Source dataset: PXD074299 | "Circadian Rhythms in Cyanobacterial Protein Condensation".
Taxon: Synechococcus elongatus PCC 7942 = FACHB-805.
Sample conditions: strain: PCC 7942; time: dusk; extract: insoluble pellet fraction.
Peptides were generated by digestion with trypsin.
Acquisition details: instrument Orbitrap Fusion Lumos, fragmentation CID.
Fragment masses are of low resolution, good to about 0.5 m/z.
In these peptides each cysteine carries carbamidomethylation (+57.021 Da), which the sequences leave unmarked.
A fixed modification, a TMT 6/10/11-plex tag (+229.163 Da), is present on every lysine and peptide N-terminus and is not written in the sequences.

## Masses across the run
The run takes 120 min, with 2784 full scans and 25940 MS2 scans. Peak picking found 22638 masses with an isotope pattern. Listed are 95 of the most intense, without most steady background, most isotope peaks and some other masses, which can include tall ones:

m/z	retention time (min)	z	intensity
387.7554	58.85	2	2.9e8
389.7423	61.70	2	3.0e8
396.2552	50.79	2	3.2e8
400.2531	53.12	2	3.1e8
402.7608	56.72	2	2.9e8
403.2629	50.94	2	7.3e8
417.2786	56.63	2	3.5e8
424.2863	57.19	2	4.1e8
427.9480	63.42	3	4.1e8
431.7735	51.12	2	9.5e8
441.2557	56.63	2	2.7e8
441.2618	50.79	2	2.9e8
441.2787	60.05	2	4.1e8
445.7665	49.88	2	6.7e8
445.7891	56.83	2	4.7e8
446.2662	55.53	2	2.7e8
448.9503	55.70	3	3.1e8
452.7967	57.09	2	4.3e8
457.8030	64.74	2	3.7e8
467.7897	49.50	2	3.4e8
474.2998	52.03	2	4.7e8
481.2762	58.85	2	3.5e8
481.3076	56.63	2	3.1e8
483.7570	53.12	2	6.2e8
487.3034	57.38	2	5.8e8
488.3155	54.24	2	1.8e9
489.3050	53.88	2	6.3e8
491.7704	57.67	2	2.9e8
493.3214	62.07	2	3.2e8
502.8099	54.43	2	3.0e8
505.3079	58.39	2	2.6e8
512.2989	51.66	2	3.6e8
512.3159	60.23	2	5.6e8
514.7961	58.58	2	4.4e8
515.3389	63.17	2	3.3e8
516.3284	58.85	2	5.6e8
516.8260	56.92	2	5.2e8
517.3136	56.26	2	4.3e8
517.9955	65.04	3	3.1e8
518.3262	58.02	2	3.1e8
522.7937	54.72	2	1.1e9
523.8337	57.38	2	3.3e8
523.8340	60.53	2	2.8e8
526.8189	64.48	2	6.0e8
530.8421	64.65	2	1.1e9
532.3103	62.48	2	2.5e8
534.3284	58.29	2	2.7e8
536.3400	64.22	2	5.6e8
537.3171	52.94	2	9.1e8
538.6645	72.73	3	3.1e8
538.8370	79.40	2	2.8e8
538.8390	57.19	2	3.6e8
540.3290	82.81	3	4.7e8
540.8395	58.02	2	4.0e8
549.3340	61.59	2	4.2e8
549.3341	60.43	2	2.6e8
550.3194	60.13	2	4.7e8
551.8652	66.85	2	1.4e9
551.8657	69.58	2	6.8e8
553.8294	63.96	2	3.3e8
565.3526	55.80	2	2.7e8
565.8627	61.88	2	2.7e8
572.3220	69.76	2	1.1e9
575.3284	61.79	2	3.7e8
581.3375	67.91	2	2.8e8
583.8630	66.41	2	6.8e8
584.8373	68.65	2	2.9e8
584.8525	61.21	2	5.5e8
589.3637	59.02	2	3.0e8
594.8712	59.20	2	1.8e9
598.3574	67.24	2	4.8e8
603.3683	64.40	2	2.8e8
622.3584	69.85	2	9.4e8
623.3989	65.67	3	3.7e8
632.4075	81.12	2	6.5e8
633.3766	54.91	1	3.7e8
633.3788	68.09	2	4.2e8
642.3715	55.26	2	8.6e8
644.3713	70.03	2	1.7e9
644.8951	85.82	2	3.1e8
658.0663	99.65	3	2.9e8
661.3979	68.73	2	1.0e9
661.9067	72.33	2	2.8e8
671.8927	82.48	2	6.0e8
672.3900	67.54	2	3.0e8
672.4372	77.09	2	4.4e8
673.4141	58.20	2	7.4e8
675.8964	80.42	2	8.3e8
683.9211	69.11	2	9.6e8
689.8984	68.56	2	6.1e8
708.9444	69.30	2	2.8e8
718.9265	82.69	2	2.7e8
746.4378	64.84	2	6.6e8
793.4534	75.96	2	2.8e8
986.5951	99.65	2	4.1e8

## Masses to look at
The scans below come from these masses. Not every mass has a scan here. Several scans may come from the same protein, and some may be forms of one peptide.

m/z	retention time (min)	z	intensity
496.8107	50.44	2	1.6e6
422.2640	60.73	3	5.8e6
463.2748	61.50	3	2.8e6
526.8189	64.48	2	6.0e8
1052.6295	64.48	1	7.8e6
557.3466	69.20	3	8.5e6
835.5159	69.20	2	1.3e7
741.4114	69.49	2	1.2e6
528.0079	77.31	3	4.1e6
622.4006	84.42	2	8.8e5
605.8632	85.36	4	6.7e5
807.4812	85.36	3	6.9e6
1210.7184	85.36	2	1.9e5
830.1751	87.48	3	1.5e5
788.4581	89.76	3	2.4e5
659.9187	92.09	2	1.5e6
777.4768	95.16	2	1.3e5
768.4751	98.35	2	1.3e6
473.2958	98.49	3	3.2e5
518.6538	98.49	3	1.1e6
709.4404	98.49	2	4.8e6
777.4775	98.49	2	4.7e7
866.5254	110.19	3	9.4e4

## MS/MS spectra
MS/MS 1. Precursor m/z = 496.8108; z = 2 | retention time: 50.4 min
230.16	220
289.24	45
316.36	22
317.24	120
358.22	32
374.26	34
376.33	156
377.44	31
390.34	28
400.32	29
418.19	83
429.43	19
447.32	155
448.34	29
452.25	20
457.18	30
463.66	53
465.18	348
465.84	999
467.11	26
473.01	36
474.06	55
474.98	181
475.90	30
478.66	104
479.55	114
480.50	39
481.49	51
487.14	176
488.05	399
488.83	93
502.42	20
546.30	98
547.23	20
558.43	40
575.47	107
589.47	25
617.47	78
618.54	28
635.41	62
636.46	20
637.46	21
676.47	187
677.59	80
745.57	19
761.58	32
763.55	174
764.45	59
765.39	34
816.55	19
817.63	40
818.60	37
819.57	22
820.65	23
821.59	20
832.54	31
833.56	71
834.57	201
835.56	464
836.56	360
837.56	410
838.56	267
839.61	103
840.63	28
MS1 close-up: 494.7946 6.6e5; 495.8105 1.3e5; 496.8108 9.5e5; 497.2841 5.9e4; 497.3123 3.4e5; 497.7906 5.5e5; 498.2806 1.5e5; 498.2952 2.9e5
Fragment annotation: no assignments
Ranked matches: unidentified

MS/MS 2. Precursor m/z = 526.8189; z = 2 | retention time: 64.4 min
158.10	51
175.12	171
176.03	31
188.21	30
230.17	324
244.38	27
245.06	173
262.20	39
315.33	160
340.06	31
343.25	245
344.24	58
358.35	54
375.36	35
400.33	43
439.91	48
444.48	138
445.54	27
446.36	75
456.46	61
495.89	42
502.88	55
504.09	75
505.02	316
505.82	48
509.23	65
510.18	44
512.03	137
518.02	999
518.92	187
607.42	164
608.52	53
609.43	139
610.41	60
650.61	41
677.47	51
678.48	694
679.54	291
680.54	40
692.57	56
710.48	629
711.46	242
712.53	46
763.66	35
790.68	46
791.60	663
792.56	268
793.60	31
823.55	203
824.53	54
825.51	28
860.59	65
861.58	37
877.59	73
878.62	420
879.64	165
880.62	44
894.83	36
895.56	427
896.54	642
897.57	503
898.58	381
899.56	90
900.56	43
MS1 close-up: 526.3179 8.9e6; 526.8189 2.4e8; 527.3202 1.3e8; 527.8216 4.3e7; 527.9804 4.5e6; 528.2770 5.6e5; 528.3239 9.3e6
Fragment annotation: {"175.12": "y1 +R", "262.20": "y2 +S", "375.36": "y3 +I", "446.36": "y4 +A", "609.43": "y5 +Y", "710.48": "y6 +T", "343.25": "b1 +L", "444.48": "b2 +T", "607.42": "b3 +Y", "678.48": "b4 +A", "791.60": "b5 +I", "878.62": "b6 +S", "158.10": "y1-17", "358.35": "y3-17", "860.59": "b6-18", "315.33": "a1", "518.02": "p-18(2+)", "445.54": "b2 M+1", "608.52": "b3 M+1", "610.41": "y5 M+1", "679.54": "b4 M+1", "711.46": "y6 M+1", "792.56": "b5 M+1", "861.58": "b6-18 M+1", "879.64": "b6 M+1"}
Ranked matches: {"LTYAISR": "almost certain"}

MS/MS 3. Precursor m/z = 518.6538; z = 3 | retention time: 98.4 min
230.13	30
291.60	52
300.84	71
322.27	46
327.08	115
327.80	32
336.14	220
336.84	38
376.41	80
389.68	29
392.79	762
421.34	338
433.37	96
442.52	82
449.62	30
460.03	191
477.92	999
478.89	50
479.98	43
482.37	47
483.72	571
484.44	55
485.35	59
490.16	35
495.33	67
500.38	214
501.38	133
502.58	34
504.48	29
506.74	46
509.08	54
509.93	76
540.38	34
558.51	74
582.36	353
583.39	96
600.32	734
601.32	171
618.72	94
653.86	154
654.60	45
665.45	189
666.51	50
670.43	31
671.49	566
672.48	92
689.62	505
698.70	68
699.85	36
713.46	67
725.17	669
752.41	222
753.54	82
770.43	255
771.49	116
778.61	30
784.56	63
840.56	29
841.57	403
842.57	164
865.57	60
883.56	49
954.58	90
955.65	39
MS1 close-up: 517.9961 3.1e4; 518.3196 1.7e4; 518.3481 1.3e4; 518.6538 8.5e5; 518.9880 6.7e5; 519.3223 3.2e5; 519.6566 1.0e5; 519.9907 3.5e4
Fragment annotation: {"600.32": "y7", "713.46": "y8 +L", "770.43": "y9 +G", "883.56": "y10 +L", "558.51": "b3 +LQS", "671.49": "b4 +L", "784.56": "b5 +L", "392.79": "b5(2+)", "841.57": "b6 +G", "421.34": "b6(2+)", "954.58": "b7 +L", "477.92": "b7(2+)", "618.72": "b10(2+) +PAI", "653.86": "b11(2+) +A", "689.62": "b12(2+) +A", "725.17": "b13(2+) +A", "230.13": "y3-18", "485.35": "y6-18", "752.41": "y9-18", "540.38": "b3-18", "601.32": "y7 M+1", "672.48": "b4 M+1", "753.54": "y9-18 M+1", "771.49": "y9 M+1", "842.57": "b6 M+1", "955.65": "b7 M+1"}
Ranked matches: {"LQSLLGLPAIAAAS": "highly likely"}

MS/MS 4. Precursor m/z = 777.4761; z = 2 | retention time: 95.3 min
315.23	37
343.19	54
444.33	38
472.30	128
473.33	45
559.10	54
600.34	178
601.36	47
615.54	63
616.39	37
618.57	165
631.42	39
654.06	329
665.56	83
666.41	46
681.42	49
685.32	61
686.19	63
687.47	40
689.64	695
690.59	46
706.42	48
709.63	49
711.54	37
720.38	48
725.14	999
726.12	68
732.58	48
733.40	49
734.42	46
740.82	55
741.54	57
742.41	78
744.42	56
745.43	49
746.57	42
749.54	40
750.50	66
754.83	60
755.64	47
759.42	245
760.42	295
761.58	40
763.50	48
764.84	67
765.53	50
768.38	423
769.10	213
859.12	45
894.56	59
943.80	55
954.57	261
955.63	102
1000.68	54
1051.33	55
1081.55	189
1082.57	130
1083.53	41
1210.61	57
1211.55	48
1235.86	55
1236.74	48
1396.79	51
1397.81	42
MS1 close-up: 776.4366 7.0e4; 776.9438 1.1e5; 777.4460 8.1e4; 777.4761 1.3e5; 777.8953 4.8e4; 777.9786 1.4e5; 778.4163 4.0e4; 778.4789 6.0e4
Fragment annotation: {"600.34": "y7", "343.19": "b1 +L", "954.57": "b7", "1235.86": "b10 +PAI", "315.23": "a1", "768.38": "p-18(2+)", "601.36": "y7 M+1", "955.63": "b7 M+1", "1236.74": "b10 M+1"}
Ranked matches: {"LQSLLGLPAIAAAS": "highly likely"}

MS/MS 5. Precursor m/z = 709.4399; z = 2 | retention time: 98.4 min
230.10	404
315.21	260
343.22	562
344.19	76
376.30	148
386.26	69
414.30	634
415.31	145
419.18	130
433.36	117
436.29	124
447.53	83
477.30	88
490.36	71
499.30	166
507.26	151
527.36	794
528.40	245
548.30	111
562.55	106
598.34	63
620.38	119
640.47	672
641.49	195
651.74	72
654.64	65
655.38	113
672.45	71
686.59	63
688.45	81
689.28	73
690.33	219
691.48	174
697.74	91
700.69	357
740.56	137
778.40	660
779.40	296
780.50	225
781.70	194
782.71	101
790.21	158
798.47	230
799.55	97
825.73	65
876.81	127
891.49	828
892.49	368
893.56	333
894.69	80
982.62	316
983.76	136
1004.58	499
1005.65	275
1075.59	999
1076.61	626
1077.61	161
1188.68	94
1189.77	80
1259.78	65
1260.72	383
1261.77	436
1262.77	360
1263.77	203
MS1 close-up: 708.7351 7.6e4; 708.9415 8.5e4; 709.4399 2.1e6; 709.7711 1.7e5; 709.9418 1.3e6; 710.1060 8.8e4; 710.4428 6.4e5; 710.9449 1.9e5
Fragment annotation: {"436.29": "y4", "507.26": "y5 +A", "620.38": "y6 +L", "778.40": "y8 +AS", "891.49": "y9 +L", "1004.58": "y10 +I", "1075.59": "y11 +A", "343.22": "b1 +I", "414.30": "b2 +A", "527.36": "b3 +I", "640.47": "b4 +L", "798.47": "b6 +AS", "982.62": "b8 +LA", "419.18": "y4-17", "490.36": "y5-17", "690.33": "y7-17", "315.21": "a1", "386.26": "a2", "499.30": "a3", "700.69": "p-18(2+)", "415.31": "b2 M+1", "528.40": "b3 M+1", "641.49": "b4 M+1", "779.40": "y8 M+1", "799.55": "b6 M+1", "892.49": "y9 M+1", "983.76": "b8 M+1", "1005.65": "y10 M+1", "1076.61": "y11 M+1"}
Ranked matches: {"IAILASLAFGGR": "almost certain"}

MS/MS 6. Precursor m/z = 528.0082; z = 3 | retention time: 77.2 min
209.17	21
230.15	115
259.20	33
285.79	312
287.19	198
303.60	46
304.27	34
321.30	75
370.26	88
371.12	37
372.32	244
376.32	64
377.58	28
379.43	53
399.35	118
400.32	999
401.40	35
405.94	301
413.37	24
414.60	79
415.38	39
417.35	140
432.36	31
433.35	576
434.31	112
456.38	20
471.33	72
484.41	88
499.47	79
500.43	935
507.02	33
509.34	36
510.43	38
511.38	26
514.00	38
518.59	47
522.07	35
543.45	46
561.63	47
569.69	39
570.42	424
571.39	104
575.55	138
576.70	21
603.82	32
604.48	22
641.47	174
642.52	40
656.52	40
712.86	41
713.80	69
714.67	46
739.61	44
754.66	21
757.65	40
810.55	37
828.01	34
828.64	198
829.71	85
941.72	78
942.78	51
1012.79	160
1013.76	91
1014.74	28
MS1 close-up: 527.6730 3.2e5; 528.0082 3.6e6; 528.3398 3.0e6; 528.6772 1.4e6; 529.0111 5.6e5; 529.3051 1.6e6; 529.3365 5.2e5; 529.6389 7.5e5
Fragment annotation: {"376.32": "y1 +K", "433.35": "y2 +G", "570.42": "y3 +H", "285.79": "y3(2+)", "641.47": "y4 +A", "321.30": "y4(2+)", "754.66": "y5 +I", "543.45": "b3 +SLI", "656.52": "b4 +L", "757.65": "b5 +T", "828.64": "b6 +A", "941.72": "b7 +I", "1012.79": "b8 +A", "507.02": "b8(2+)", "575.55": "b9(2+) +H", "739.61": "b5-18", "370.26": "b5-18(2+)", "405.94": "b6-18(2+)", "434.31": "y2 M+1", "571.39": "y3 M+1", "642.52": "y4 M+1", "829.71": "b6 M+1", "942.78": "b7 M+1", "1013.76": "b8 M+1"}
Ranked matches: {"SLILTAIAHGK": "almost certain"}

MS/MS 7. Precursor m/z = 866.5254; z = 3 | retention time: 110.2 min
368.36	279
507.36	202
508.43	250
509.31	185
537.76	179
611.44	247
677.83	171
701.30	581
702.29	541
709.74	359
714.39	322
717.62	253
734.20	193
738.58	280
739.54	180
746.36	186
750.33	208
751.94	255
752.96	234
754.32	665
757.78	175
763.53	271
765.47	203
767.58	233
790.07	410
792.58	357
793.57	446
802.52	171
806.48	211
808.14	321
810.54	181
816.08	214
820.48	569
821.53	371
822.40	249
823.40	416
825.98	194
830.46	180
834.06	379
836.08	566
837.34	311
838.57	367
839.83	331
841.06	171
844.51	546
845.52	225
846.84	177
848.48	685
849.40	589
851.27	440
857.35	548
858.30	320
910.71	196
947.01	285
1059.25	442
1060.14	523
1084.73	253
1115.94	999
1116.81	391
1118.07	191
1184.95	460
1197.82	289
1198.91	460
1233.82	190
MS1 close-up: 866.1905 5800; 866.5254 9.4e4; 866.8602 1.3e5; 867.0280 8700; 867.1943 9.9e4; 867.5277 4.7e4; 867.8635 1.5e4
Fragment annotation: {"368.36": "y3 +HVL", "701.30": "y13(2+)", "757.78": "y14(2+) +L", "857.35": "y16(2+) +EA", "1084.73": "b8", "1197.82": "b9 +L", "754.32": "b12(2+) +PLV", "1059.25": "b18(2+)", "1115.94": "b19(2+) +L", "1233.82": "b21(2+) +HV", "844.51": "b14-18(2+)"}
Ranked matches: {"QAITQLEALPLVQAIANLLHVL": "highly likely"}

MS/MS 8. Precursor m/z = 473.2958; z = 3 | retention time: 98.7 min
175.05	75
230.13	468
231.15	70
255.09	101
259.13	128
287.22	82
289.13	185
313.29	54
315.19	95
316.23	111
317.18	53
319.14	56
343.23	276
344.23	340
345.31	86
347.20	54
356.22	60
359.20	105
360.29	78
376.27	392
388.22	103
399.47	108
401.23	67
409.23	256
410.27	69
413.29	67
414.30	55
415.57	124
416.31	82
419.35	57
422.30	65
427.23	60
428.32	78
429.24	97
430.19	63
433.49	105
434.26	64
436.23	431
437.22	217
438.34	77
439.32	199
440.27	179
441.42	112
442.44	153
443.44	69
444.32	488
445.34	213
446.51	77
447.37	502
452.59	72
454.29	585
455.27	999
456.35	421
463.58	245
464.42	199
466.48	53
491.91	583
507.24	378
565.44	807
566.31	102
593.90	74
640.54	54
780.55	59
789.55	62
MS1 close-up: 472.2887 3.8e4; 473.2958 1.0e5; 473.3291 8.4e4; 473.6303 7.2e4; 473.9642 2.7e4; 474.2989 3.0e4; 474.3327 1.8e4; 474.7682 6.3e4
Same neutral mass as scan 5, at another charge and at about the same time. The peaks in common include that scan's b1, b4, y4 and y5.
Fragment annotation: {"175.05": "y1 +R", "289.13": "y3 +GG", "436.23": "y4 +F", "507.24": "y5 +A", "343.23": "b1 +I", "640.54": "b4 +AIL", "491.91": "b8(2+)", "565.44": "b9(2+) +F", "593.90": "b10(2+) +G", "447.37": "b7-18(2+)", "315.19": "a1"}
Ranked matches: {"IAILASLAFGGR": "highly likely"}

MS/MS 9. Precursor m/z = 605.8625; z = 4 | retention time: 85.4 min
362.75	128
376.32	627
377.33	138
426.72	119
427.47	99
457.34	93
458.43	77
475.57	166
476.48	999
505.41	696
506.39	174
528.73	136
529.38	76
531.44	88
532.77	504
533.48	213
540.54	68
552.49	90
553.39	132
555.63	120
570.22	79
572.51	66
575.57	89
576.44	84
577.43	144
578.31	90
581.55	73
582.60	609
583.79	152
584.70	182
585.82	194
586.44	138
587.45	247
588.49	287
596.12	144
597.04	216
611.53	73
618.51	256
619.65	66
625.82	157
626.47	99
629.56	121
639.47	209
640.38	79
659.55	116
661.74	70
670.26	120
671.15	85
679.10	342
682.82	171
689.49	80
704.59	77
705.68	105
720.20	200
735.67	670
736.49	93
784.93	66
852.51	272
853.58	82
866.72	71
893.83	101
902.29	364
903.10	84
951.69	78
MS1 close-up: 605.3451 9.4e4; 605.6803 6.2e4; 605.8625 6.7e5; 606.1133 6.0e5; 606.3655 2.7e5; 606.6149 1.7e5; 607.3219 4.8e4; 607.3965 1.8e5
Fragment annotation: {"376.32": "y1 +K", "505.41": "y2 +E", "618.51": "y3 +L", "689.49": "y4 +A", "585.82": "y9(2+)", "629.56": "y10(2+) +S", "679.10": "y11(2+) +V", "735.67": "y12(2+) +I", "784.93": "y13(2+) +V", "457.34": "b2 +LN", "611.53": "b4 +PG", "852.51": "b6 +LQ", "951.69": "b7 +V", "476.48": "b7(2+)", "582.60": "b9(2+) +IV", "866.72": "b15(2+)", "902.29": "b16(2+) +A", "377.33": "y1 M+1", "506.39": "y2 M+1", "619.65": "y3 M+1", "853.58": "b6 M+1"}
Ranked matches: {"LNPGLQVIVSNPAAQALEK": "almost certain"}

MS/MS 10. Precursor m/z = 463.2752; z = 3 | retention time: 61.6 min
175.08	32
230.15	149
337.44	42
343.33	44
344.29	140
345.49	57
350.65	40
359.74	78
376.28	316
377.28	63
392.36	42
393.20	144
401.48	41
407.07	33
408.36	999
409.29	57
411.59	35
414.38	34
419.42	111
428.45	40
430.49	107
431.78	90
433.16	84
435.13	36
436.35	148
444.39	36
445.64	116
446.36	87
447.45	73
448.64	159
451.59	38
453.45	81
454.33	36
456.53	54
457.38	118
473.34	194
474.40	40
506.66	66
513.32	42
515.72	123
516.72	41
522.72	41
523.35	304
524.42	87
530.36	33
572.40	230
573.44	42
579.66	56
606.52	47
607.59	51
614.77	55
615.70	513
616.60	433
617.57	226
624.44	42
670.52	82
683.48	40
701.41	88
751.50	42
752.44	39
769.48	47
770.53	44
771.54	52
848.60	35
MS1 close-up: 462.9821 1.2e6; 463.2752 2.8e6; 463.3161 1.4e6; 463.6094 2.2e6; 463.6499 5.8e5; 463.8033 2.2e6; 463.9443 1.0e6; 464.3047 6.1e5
Fragment annotation: {"376.28": "y1 +K", "523.35": "y2 +F", "670.52": "y3 +F", "771.54": "y4 +T", "473.34": "b2 +RS", "530.36": "b3 +G", "359.74": "b5(2+) +ST", "433.16": "b6(2+) +F", "513.32": "b3-17", "701.41": "b5-17", "457.38": "p-18(3+)", "474.40": "b2 M+1", "524.42": "y2 M+1"}
Ranked matches: {"RSGSTFFK": "almost certain"}

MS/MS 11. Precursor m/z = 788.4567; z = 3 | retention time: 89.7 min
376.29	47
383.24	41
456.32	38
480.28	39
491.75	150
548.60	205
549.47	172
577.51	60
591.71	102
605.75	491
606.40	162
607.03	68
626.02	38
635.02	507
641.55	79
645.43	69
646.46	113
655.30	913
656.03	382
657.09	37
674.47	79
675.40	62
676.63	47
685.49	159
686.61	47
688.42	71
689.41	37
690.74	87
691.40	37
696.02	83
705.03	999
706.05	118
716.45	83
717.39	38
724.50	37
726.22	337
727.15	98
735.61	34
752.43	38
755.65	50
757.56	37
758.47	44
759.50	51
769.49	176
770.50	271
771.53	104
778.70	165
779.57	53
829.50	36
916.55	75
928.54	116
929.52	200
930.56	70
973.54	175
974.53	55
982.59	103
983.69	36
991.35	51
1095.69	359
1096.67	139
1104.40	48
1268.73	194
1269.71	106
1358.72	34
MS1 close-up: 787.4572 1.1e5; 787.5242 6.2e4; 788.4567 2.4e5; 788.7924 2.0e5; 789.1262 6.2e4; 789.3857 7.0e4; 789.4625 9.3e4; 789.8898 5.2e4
Fragment annotation: no assignments
Ranked matches: none found

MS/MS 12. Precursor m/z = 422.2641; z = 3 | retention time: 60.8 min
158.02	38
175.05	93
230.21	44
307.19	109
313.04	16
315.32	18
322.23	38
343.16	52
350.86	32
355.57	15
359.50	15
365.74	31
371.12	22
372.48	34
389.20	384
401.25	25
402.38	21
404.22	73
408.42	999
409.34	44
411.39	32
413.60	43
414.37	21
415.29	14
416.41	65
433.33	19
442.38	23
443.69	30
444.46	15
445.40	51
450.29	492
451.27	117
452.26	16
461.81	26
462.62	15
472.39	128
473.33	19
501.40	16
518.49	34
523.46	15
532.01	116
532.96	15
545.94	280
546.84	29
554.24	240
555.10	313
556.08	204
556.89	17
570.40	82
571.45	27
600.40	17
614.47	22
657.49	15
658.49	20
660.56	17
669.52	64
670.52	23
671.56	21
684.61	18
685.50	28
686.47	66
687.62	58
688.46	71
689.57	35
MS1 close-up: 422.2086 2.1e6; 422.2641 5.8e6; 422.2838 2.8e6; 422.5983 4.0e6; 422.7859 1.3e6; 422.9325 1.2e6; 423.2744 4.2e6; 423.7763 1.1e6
Fragment annotation: {"175.05": "y1 +R", "322.23": "y2 +F", "450.29": "y4 +AG", "461.81": "y6(2+) +KD", "343.16": "b1 +L", "408.42": "b3(2+) +KD", "472.39": "b5(2+) +AG", "545.94": "b6(2+) +F", "451.27": "y4 M+1"}
Ranked matches: {"LKDAGFR": "almost certain"}

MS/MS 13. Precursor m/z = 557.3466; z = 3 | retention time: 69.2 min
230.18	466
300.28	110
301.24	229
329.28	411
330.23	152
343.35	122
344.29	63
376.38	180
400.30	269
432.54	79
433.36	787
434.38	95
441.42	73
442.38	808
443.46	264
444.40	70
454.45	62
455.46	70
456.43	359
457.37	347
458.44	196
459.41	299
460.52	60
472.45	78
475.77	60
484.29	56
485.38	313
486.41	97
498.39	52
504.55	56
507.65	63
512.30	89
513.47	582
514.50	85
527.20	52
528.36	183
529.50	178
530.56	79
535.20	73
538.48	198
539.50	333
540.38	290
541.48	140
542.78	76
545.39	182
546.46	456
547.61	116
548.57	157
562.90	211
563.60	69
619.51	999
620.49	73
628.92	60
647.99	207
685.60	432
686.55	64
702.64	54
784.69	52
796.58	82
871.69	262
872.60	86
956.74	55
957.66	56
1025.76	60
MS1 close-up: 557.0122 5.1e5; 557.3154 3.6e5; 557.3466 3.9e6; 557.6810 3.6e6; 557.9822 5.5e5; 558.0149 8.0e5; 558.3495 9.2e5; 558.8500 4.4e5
Fragment annotation: {"376.38": "y1 +K", "433.36": "y2 +G", "546.46": "y3 +I", "702.64": "y5 +GV", "400.30": "y6(2+) +P", "343.35": "b1 +I", "442.38": "b2 +V", "784.69": "b5 +VQD", "871.69": "b6 +S", "1025.76": "b8 +PG", "562.90": "b9(2+) +V", "619.51": "b10(2+) +I", "647.99": "b11(2+) +G", "528.36": "y3-18", "504.55": "b8-18(2+)", "513.47": "a3 or b8(2+)", "434.38": "y2 M+1", "443.46": "b2 M+1", "547.61": "y3 M+1", "872.60": "b6 M+1"}
Ranked matches: {"IVVQDSPGVIGK": "almost certain"}

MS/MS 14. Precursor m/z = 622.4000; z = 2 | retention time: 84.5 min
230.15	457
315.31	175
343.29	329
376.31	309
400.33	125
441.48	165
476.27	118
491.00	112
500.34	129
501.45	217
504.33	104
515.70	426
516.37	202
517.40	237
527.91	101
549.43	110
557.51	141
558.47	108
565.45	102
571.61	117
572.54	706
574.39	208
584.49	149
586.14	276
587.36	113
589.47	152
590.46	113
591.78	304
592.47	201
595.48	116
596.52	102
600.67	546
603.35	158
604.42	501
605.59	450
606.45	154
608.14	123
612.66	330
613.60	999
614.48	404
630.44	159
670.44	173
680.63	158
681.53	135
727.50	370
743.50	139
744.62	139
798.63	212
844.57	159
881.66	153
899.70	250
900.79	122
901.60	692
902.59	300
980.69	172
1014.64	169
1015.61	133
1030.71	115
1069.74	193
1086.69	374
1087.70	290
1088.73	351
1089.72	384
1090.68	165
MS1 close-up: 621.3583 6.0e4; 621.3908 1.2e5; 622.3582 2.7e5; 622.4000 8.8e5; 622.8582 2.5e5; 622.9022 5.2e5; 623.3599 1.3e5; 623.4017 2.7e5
Fragment annotation: {"517.40": "y5", "630.44": "y6 +L", "743.50": "y7 +I", "844.57": "y8 +T", "901.60": "y9 +G", "343.29": "b1 +L", "400.33": "b2 +G", "501.45": "b3 +T", "727.50": "b5 +IL", "798.63": "b6 +A", "899.70": "b7 +T", "1069.74": "b9 +VA", "500.34": "y5-17", "881.66": "b7-18", "980.69": "b8-18", "315.31": "a1", "613.60": "p-18(2+)", "900.79": "b7 M+1", "902.59": "y9 M+1"}
Ranked matches: {"LGTILATVAR": "almost certain"}

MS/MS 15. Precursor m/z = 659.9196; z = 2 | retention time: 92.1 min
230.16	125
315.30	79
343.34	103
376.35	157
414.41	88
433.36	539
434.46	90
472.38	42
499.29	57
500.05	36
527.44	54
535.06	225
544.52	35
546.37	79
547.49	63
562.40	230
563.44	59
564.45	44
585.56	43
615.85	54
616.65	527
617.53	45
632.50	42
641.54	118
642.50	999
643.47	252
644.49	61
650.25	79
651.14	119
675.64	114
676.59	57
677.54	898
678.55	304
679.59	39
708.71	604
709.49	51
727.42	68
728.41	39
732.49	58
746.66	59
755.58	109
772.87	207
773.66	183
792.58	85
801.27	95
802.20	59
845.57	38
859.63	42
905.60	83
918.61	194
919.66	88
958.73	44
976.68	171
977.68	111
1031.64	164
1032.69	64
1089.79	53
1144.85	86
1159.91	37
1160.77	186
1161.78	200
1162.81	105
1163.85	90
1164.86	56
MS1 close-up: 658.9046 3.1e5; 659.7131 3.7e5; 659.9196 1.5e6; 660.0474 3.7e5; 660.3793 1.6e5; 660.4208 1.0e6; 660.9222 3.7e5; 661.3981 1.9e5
Fragment annotation: {"677.54": "y5", "792.58": "y6 +D", "905.60": "y7 +L", "976.68": "y8 +A", "343.34": "b1 +I", "414.41": "b2 +A", "527.44": "b3 +L", "642.50": "b4 +D", "755.58": "b5 +L", "918.61": "b6 +Y", "1031.64": "b7 +I", "1144.85": "b8 +L", "546.37": "y4-18", "958.73": "y8-18", "315.30": "a1", "651.14": "p-18(2+)", "643.47": "b4 M+1", "678.55": "y5 M+1", "919.66": "b6 M+1", "977.68": "y8 M+1", "1032.69": "b7 M+1"}
Ranked matches: {"IALDLYILR": "almost certain"}

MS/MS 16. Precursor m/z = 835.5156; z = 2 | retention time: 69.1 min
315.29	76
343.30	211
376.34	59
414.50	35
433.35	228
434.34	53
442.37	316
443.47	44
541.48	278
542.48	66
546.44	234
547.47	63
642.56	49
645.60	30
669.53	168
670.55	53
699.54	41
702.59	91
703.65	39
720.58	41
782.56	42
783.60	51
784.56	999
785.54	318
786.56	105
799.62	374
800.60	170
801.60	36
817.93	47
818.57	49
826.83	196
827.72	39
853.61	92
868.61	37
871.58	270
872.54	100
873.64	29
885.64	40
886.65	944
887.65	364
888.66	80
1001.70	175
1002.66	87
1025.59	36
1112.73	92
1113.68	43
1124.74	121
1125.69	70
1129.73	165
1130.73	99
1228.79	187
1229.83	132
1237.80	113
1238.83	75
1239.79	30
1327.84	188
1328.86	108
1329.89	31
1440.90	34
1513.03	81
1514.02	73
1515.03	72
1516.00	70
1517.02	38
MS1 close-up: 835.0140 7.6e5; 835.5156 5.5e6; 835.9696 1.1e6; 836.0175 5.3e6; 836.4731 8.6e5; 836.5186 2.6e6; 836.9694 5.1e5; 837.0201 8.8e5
The same neutral mass as scan 13, in a different charge state and at about the same time. The peaks in common include that scan's b2, b5, b6, b8, y1, y2, y3 and y5.
Fragment annotation: {"376.34": "y1 +K", "433.35": "y2 +G", "546.44": "y3 +I", "645.60": "y4 +V", "702.59": "y5 +G", "799.62": "y6 +P", "886.65": "y7 +S", "1001.70": "y8 +D", "1129.73": "y9 +Q", "1228.79": "y10 +V", "1327.84": "y11 +V", "343.30": "b1 +I", "442.37": "b2 +V", "541.48": "b3 +V", "669.53": "b4 +Q", "784.56": "b5 +D", "871.58": "b6 +S", "1025.59": "b8 +PG", "1124.74": "b9 +V", "1237.80": "b10 +I", "782.56": "y6-17", "868.61": "y7-18", "1112.73": "y9-17", "853.61": "b6-18", "315.29": "a1", "414.50": "a2", "826.83": "p-18(2+)", "434.34": "y2 M+1", "443.47": "b2 M+1", "542.48": "b3 M+1", "547.47": "y3 M+1", "670.55": "b4 M+1", "703.65": "y5 M+1", "785.54": "b5 M+1", "800.60": "y6 M+1", "872.54": "b6 M+1", "887.65": "y7 M+1", "1002.66": "y8 M+1", "1113.68": "y9-17 M+1", "1125.69": "b9 M+1", "1130.73": "y9 M+1", "1229.83": "y10 M+1", "1238.83": "b10 M+1", "1328.86": "y11 M+1"}
Ranked matches: {"IVVQDSPGVIGK": "almost certain"}

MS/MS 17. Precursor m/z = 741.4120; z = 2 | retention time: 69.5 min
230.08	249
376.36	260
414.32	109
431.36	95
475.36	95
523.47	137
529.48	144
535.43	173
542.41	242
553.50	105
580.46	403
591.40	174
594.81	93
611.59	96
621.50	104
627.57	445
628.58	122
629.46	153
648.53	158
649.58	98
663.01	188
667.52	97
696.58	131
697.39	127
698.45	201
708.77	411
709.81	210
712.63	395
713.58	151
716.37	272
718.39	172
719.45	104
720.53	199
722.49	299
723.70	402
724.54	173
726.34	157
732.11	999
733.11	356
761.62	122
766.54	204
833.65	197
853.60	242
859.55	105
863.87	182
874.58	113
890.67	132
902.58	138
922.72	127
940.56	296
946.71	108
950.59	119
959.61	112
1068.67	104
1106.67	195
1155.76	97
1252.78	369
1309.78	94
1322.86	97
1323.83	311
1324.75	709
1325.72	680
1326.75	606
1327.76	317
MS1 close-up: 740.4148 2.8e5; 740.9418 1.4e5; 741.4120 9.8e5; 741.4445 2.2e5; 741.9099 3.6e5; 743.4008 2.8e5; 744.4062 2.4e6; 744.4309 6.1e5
Fragment annotation: {"376.36": "y1 +K", "523.47": "y2 +F", "580.46": "y3 +G", "766.54": "y4 +W", "853.60": "y5 +S", "940.56": "y6 +S", "1068.67": "y7 +Q", "1155.76": "y8 +S", "414.32": "b2 +PS", "542.41": "b3 +Q", "629.46": "b4 +S", "716.37": "b5 +S", "902.58": "b6 +W", "959.61": "b7 +G", "1106.67": "b8 +F", "698.45": "b5-18", "874.58": "a6", "732.11": "p-18(2+)"}
Ranked matches: {"PSQSSWGFK": "almost certain"}

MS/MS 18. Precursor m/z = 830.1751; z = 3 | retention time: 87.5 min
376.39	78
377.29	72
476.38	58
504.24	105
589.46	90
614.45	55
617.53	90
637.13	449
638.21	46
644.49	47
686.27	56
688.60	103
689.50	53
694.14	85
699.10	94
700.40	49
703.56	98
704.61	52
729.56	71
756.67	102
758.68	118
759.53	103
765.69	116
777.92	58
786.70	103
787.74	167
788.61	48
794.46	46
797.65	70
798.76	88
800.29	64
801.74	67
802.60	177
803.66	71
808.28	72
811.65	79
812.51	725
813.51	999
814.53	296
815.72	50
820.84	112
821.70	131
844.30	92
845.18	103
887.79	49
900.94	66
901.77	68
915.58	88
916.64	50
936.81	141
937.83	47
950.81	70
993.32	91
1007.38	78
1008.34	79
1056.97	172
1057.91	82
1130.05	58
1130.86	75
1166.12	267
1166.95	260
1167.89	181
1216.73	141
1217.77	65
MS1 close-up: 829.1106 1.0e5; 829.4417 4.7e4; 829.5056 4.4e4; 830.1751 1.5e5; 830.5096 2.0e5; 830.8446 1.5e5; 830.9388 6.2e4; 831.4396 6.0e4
Fragment annotation: {"376.39": "y1 +K", "617.53": "y3 +IQ", "688.60": "y4 +A", "801.74": "y5 +L", "637.13": "y7(2+) +KN", "844.30": "y11(2+)", "950.81": "y13(2+) +NV", "1007.38": "y14(2+) +L", "1056.97": "y15(2+) +V", "476.38": "b2 +FV", "589.46": "b3 +L", "703.56": "b4 +N", "802.60": "b5 +V", "1216.73": "b9", "936.81": "b13(2+)", "993.32": "b14(2+) +I", "787.74": "y10(2+) or b10(2+)", "915.58": "y6 or b6", "689.50": "y4 M+1", "704.61": "b4 M+1", "803.66": "b5 M+1", "1217.77": "b9 M+1"}
Ranked matches: {"FVLNVLGEDKNLAIQK": "almost certain"}

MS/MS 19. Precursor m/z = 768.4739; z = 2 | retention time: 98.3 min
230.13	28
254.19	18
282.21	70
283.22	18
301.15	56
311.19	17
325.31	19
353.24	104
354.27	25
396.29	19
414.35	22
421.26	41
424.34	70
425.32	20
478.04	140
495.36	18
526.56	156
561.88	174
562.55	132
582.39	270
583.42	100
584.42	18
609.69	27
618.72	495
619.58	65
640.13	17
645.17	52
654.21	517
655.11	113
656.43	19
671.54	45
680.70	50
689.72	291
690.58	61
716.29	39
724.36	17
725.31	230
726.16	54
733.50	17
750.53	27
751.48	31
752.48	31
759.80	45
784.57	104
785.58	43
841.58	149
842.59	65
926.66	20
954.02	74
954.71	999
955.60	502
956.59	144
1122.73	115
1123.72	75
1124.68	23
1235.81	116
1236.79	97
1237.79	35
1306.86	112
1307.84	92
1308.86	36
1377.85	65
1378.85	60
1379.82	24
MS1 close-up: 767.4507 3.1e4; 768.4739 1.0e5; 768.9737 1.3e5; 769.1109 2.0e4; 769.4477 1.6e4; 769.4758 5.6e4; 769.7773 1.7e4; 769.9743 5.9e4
Compared with scan 4, the neutral mass is about 18.00 Da lighter. Shared peaks include that scan's b7 and b10. Shifted by that mass: that scan's y7 to 582.39.
Fragment annotation: {"230.13": "y3 +AAS(-18.01)", "301.15": "y4 +A", "414.35": "y5 +I", "582.39": "y7 +PA", "752.48": "y9 +GL", "671.54": "b4", "784.57": "b5 +L", "841.58": "b6 +G", "954.71": "b7 +L", "1122.73": "b9 +PA", "1235.81": "b10 +I", "1306.86": "b11 +A", "1377.85": "b12 +A", "396.29": "y5-18", "583.42": "y7 M+1", "785.58": "b5 M+1", "842.59": "b6 M+1", "955.60": "b7 M+1", "1123.72": "b9 M+1", "1236.79": "b10 M+1", "1307.84": "b11 M+1", "1378.85": "b12 M+1"}
Ranked matches: {"LQSLLGLPAIAAAS(-18.01)": "highly likely"}

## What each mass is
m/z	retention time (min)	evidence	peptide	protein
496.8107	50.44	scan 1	unlabelled	-
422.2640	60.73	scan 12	LKDAGFR	Flavoprotein (Q31M79)
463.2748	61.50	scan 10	RSGSTFFK	Ferredoxin--NADP reductase (Q31PL1)
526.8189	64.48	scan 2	LTYAISR	Ferredoxin--NADP reductase (Q31PL1)
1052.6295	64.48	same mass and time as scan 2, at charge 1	LTYAISR	Ferredoxin--NADP reductase (Q31PL1)
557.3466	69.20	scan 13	IVVQDSPGVIGK	Homoserine dehydrogenase (Q31LE9)
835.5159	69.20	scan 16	IVVQDSPGVIGK	Homoserine dehydrogenase (Q31LE9)
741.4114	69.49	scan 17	PSQSSWGFK	Uncharacterized protein (Q31M00)
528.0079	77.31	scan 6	SLILTAIAHGK	Homoserine dehydrogenase (Q31LE9)
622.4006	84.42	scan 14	LGTILATVAR	Flavoprotein (Q31M79)
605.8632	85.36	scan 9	LNPGLQVIVSNPAAQALEK	Flavoprotein (Q31M79)
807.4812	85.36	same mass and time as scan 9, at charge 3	LNPGLQVIVSNPAAQALEK	Flavoprotein (Q31M79)
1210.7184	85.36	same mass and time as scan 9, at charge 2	LNPGLQVIVSNPAAQALEK	Flavoprotein (Q31M79)
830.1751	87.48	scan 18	FVLNVLGEDKNLAIQK	Flavoprotein (Q31M79)
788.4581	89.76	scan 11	unlabelled	-
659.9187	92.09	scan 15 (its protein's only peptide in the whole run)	IALDLYILR	Protein kinase domain-containing protein (Q31MB1) (rests on one peptide)
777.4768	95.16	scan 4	LQSLLGLPAIAAAS	DRTGG domain-containing protein (Q31PX6)
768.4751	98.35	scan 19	LQSLLGLPAIAAAS(-18.01)	DRTGG domain-containing protein (Q31PX6)
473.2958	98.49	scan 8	IAILASLAFGGR	Homoserine dehydrogenase (Q31LE9)
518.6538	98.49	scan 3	LQSLLGLPAIAAAS	DRTGG domain-containing protein (Q31PX6)
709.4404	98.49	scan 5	IAILASLAFGGR	Homoserine dehydrogenase (Q31LE9)
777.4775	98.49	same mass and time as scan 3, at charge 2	LQSLLGLPAIAAAS	DRTGG domain-containing protein (Q31PX6)
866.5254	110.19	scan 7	QAITQLEALPLVQAIANLLHVL	Homoserine dehydrogenase (Q31LE9)

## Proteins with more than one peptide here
- Scans 2 and 10: 2 peptides of Ferredoxin--NADP reductase (Synpcc7942_0978, Q31PL1). These scans cover residues 41-48 and 318-324 of its 403 residues.
- Scans 5, 6, 7, 8, 13 and 16: 4 peptides of Homoserine dehydrogenase (Synpcc7942_2090, Q31LE9). These scans cover residues 98-108, 216-227, 372-383 and 424-445 of its 445 residues.
- Scans 9, 12, 14 and 18: 4 peptides of Flavoprotein (Synpcc7942_1810, Q31M79). These scans cover residues 102-120, 338-347, 371-377 and 491-506 of its 584 residues.